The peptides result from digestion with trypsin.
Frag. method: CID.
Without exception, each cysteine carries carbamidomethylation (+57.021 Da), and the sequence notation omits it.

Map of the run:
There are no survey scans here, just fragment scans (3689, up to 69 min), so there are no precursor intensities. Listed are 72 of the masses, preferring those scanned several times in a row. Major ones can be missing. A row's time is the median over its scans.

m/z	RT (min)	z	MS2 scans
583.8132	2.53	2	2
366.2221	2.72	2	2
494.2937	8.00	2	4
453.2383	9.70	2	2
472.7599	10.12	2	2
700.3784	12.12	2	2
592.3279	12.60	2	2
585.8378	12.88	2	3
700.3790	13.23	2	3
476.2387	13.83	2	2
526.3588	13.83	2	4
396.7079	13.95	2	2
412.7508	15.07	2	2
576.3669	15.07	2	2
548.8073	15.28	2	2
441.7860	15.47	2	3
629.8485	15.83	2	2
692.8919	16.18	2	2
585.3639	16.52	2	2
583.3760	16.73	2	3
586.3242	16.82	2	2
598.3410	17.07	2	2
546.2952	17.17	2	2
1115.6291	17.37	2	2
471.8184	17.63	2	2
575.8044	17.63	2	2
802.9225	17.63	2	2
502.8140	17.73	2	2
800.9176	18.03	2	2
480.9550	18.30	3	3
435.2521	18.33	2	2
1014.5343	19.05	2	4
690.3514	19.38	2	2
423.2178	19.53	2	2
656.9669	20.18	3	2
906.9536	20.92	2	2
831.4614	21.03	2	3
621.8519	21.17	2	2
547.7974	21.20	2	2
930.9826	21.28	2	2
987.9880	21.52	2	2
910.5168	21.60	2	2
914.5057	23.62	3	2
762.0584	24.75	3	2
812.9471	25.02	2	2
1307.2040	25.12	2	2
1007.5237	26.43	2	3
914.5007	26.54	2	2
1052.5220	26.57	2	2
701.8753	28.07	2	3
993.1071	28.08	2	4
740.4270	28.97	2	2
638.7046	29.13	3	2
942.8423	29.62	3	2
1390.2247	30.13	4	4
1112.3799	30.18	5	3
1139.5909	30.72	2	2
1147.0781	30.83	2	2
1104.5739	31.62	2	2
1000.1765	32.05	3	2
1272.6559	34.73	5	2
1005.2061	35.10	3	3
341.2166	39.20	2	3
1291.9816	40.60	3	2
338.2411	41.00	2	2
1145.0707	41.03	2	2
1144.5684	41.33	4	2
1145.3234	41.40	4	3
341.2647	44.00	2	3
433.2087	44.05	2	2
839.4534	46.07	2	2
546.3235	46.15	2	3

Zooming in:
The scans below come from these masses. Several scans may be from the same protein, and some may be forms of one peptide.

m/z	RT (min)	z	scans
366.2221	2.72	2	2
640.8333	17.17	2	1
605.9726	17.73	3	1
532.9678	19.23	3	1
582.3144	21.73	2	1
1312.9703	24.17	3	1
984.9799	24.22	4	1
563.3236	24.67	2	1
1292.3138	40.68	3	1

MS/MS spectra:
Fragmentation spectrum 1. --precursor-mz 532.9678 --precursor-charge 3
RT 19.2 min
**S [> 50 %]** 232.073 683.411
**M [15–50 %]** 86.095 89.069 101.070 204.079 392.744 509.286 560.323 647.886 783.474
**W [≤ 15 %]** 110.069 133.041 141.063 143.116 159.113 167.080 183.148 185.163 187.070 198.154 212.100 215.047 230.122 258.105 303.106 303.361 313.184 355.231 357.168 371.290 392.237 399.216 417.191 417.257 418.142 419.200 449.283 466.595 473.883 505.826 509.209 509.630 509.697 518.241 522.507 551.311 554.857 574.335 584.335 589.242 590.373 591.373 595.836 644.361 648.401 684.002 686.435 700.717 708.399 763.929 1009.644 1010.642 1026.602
What each peak is: 86.095 (imm(L/I)); 101.070 (imm(Q)); 133.041 (imm(C(cam))); 187.070 (int AD); 204.079 (a2); 232.073 (b2); 258.105 (int ADA); 303.106 (b3); 392.237 (y7 2+); 418.142 (b4); 509.286 (y14 3+); 554.857 (y10 2+); 590.373 (y11 2+); 647.886 (y12 2+); 683.411 (y13 2+); 686.435 (y6); 783.474 (y7); 1009.644 (y9)
First choice: ACADAVILPLKAQAR
Confidence: 0.99
Alternative assignments: none

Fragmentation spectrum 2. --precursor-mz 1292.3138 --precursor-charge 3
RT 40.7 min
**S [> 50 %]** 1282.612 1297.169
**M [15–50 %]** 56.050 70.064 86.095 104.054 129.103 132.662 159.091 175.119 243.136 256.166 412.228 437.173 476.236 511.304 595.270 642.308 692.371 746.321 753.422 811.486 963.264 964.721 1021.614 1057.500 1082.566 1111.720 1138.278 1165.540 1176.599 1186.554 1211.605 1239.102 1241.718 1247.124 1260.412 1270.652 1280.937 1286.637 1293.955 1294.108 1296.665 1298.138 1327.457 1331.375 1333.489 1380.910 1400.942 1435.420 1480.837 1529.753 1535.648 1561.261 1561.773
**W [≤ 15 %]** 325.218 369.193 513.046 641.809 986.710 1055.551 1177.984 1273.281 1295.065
What each peak is: 70.064 (imm(P)); 86.095 (imm(L/I)); 104.054 (imm(M)); 159.091 (imm(W)); 175.119 (y1); 243.136 (b2); 325.218 (int PKV); 412.228 (int WPK); 595.270 (y5); 641.809 (y12 2+); 642.308 (y12 2+ iso1); 753.422 (b6); 1057.500 (y9); 1247.124 (b20 2+); 1282.612 (y12); 1296.665 (b21 2+); 1297.169 (b21 2+ iso1); 1561.261 (y27 2+); 1561.773 (y27 2+ iso1)
First choice: LEWPKVPSNVRSVVEWFYEFVPGAAFMLGFSER as its M+1 isotope
Confidence: 0.50
Alternative assignments: none

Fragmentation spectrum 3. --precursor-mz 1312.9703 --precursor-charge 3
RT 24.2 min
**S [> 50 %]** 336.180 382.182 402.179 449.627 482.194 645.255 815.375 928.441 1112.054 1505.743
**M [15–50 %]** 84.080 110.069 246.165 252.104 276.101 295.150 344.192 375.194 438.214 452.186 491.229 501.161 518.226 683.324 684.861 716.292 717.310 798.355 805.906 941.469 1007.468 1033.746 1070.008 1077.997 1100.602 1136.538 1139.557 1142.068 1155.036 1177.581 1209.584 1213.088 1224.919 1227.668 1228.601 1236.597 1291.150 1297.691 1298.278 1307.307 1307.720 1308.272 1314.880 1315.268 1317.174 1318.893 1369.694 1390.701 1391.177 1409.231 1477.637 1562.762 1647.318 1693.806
What each peak is: 110.069 (imm(H)); 375.194 (y3); 382.182 (int PFH); 402.179 (b3); 452.186 (int HNEA); 482.194 (int THNE); 645.255 (b5); 716.292 (b6); 805.906 (y15 2+); 815.375 (b7); 928.441 (b8); 1100.602 (y11); 1112.054 (y20 2+); 1139.557 (b10-H2O); 1155.036 (b20-H2O 2+); 1224.919 (y33 3+); 1228.601 (b11); 1307.307 (precursor-NH3 3+)
First choice: YTHNEAVITQAEVEEVHQFTPFHEITGGNAIVEAR
Confidence: 0.90
Alternative assignments: none

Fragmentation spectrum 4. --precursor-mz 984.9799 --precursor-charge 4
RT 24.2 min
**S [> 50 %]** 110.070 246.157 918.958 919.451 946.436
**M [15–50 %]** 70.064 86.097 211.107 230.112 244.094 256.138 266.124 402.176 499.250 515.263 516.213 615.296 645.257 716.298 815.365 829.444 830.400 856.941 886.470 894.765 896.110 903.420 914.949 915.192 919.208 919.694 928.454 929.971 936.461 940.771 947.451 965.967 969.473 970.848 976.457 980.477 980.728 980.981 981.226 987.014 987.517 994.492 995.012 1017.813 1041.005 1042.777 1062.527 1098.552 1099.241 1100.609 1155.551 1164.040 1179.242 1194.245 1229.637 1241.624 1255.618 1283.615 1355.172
Same neutral mass as scan 3, in a different charge state and at about the same time. Shared peaks include that scan's b3, b5, b6, b7, b8 and y11.
What each peak is: 70.064 (imm(P)); 86.097 (imm(L/I)); 110.070 (imm(H)); 230.112 (int TQ); 246.157 (y2); 266.124 (int HQ); 402.176 (b3); 515.263 (b9 2+); 516.213 (b4); 645.257 (b5); 716.298 (b6); 815.365 (b7); 829.444 (y8); 886.470 (y9); 903.420 (b23 3+); 918.958 (y33 4+); 919.208 (y33 4+ iso1); 919.451 (y33 4+ iso2); 919.694 (y33 4+ iso3); 928.454 (b8); 929.971 (y17 2+); 946.436 (b24 3+); 980.477 (precursor-H2O 4+); 980.728 (precursor-NH3 4+); 980.981 (precursor-NH3 4+ iso1); 981.226 (precursor-NH3 4+ iso2); 987.517 (y10); 1017.813 (b26 3+); 1062.527 (y19 2+); 1100.609 (y11); 1155.551 (b20-NH3 2+); 1164.040 (b20 2+); 1179.242 (y32 3+); 1229.637 (y12); 1355.172 (y24 2+)
First choice: YTHNEAVITQAEVEEVHQFTPFHEITGGNAIVEAR
Confidence: 0.99
Alternative assignments: none

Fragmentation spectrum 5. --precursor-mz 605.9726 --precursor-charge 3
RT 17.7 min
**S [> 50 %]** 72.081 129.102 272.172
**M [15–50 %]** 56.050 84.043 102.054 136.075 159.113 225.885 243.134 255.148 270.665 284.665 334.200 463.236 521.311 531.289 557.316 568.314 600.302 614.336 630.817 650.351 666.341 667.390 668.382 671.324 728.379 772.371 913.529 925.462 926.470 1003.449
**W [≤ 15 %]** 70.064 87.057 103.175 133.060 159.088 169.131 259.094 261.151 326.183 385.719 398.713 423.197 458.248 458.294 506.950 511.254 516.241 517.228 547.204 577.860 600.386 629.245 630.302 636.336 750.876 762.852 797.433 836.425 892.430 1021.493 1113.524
What each peak is: 70.064 (imm(P)); 72.081 (imm(V)); 84.043 (imm(E-H2O)); 102.054 (imm(E)); 136.075 (imm(Y)); 159.088 (imm(W)); 255.148 (y2-NH3); 272.172 (y2); 284.665 (b5 2+); 326.183 (b3-NH3); 334.200 (b6 2+); 398.713 (b7 2+); 458.248 (y3); 463.236 (b8 2+); 557.316 (y4); 568.314 (b5); 600.302 (precursor-NH3 3+); 614.336 (y5); 630.302 (b11 2+); 650.351 (b6-NH3); 667.390 (b6); 671.324 (b12-NH3 2+); 728.379 (y6); 772.371 (y13-NH3 2+); 925.462 (b8); 926.470 (b8 iso1); 1003.449 (y8-NH3)
First choice: VRSPQVEEYNGVWPR
Confidence: 0.99
Alternative assignments: none

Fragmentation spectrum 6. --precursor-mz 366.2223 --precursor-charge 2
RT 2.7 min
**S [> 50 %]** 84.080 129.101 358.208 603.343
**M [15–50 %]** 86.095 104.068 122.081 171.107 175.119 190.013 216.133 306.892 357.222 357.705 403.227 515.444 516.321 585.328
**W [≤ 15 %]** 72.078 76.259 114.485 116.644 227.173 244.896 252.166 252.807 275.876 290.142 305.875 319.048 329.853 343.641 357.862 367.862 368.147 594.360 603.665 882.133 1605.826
What each peak is: 84.080 (imm(K-NH3)); 86.095 (imm(L/I)); 129.101 (y1-H2O); 216.133 (b2); 357.222 (precursor-H2O 2+); 357.705 (precursor-NH3 2+); 358.208 (b4); 516.321 (y5); 585.328 (b6); 603.343 (y6)
First choice: KSAANLK
Confidence: 0.90
Alternative assignments: none

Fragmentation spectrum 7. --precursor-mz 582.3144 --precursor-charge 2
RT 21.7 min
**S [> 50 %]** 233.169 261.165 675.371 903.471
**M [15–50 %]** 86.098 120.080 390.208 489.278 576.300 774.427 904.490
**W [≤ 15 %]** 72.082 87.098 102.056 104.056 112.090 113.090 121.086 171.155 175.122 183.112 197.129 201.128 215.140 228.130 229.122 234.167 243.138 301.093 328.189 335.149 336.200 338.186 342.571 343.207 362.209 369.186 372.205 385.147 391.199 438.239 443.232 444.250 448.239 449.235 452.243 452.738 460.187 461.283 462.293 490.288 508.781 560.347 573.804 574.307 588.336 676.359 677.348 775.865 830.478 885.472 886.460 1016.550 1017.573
What each peak is: 72.082 (imm(V)); 86.098 (imm(L/I)); 102.056 (imm(E)); 120.080 (imm(F)); 121.086 (imm(F) iso1); 175.122 (y1); 215.140 (int LE-CO); 229.122 (int EV); 233.169 (a2); 243.138 (int LE); 261.165 (b2); 328.189 (int EVV); 335.149 (y2); 338.186 (y5 2+); 362.209 (a3); 390.208 (b3); 443.232 (y7-H2O 2+); 448.239 (y3); 452.243 (y7 2+); 489.278 (b4); 508.781 (y8 2+); 560.347 (a5); 573.804 (precursor-NH3 2+); 576.300 (y4); 588.336 (b5); 675.371 (y5); 774.427 (y6); 885.472 (y7-H2O); 886.460 (y7-NH3); 903.471 (y7); 1016.550 (y8)
First choice: FLEVVQLCR
Confidence: 0.99
Alternative assignments: none

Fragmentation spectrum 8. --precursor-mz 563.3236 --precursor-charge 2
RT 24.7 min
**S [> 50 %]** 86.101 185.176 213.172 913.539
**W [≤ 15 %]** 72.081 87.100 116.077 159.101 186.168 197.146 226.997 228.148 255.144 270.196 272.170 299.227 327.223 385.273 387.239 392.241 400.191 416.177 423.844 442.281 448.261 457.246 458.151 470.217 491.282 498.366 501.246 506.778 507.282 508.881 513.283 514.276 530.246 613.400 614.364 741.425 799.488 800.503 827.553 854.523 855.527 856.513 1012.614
What each peak is: 72.081 (imm(V)); 741.425 (y6); 854.523 (y7); 855.527 (y7 iso1)
First choice: NGVILKHSEK as its M+1 isotope
Confidence: 0.45
Alternative assignments: IVGGWDLLPR (prob. 0.15)
More than one peptide fits the precursor and some of the fragments.

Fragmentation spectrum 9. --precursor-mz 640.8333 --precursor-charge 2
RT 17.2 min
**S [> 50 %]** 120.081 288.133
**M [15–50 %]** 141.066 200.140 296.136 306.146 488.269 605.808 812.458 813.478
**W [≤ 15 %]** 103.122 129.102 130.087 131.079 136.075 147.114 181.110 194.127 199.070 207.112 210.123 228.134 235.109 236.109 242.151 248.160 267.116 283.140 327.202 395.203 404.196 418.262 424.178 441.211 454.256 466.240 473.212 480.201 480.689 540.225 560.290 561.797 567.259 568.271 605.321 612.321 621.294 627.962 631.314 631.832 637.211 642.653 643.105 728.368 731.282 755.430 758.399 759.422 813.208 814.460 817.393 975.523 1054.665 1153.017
What each peak is: 120.081 (imm(F)); 129.102 (y1-H2O); 130.087 (y1-NH3); 136.075 (imm(Y)); 141.066 (b2-H2O); 147.114 (y1); 207.112 (int SF-CO); 235.109 (int SF); 248.160 (y2); 288.133 (b3-H2O); 296.136 (int SHA); 306.146 (b3); 395.203 (int GLSH); 418.262 (y4); 488.269 (y9 2+); 561.797 (y10 2+); 605.321 (y11 2+); 621.294 (b6-H2O); 631.832 (precursor-H2O 2+); 755.430 (y7); 812.458 (y8); 975.523 (y9)
First choice: ASFYGLSHAVTK
Confidence: 0.99
Alternative assignments: none

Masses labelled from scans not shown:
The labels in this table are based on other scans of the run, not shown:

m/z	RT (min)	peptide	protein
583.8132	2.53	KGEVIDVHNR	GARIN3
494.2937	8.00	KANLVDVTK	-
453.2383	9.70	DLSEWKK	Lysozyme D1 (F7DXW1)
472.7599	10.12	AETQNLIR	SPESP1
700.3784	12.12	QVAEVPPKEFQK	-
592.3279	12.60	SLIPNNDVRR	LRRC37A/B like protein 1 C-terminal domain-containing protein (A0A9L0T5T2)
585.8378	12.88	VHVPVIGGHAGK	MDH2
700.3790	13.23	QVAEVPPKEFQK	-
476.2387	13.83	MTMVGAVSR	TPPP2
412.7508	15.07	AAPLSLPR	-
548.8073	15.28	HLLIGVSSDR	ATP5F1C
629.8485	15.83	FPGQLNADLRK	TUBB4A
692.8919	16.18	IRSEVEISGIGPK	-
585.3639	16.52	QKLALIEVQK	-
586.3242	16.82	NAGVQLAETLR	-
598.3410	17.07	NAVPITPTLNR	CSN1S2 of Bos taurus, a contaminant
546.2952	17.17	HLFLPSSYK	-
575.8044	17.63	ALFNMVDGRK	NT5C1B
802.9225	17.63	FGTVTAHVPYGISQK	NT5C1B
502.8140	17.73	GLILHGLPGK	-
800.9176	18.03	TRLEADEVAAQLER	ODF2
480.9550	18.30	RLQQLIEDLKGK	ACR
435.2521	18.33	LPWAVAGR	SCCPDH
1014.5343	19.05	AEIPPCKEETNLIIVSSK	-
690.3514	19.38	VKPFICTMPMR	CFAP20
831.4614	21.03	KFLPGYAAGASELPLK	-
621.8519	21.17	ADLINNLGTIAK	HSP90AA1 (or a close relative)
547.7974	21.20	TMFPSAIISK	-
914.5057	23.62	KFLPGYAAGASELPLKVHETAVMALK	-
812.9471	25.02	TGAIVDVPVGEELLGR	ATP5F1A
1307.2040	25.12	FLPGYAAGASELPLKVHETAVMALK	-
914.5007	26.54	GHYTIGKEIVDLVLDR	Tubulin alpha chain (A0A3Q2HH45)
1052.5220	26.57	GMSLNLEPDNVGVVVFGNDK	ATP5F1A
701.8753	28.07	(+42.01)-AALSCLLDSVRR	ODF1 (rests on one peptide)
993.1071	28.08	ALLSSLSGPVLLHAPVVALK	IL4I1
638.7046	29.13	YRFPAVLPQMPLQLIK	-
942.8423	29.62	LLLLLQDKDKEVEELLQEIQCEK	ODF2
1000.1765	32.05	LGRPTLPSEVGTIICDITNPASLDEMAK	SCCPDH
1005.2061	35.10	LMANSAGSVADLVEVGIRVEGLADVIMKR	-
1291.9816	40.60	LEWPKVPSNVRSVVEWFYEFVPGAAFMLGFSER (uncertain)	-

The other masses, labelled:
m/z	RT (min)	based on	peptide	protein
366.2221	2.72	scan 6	KSAANLK	-
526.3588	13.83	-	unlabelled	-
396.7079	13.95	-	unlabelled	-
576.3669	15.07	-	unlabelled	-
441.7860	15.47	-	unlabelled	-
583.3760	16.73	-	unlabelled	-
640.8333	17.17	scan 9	ASFYGLSHAVTK	-
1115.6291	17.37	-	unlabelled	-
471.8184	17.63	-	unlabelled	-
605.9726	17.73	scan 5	VRSPQVEEYNGVWPR	-
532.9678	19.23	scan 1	ACADAVILPLKAQAR	-
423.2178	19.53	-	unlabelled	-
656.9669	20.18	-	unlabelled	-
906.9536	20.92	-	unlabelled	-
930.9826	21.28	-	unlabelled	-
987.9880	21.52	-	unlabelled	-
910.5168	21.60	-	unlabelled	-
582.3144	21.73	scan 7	FLEVVQLCR	-
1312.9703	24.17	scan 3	YTHNEAVITQAEVEEVHQFTPFHEITGGNAIVEAR	-
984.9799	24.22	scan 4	YTHNEAVITQAEVEEVHQFTPFHEITGGNAIVEAR	-
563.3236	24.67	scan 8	NGVILKHSEK as its M+1 isotope (only a guess)	-
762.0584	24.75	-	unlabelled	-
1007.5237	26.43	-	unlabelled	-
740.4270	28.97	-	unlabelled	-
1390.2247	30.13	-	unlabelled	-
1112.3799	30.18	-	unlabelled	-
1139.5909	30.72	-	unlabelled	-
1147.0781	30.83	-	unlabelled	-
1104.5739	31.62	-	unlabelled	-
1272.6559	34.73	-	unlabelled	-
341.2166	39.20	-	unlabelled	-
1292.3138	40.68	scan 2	LEWPKVPSNVRSVVEWFYEFVPGAAFMLGFSER as its M+1 isotope (uncertain)	-
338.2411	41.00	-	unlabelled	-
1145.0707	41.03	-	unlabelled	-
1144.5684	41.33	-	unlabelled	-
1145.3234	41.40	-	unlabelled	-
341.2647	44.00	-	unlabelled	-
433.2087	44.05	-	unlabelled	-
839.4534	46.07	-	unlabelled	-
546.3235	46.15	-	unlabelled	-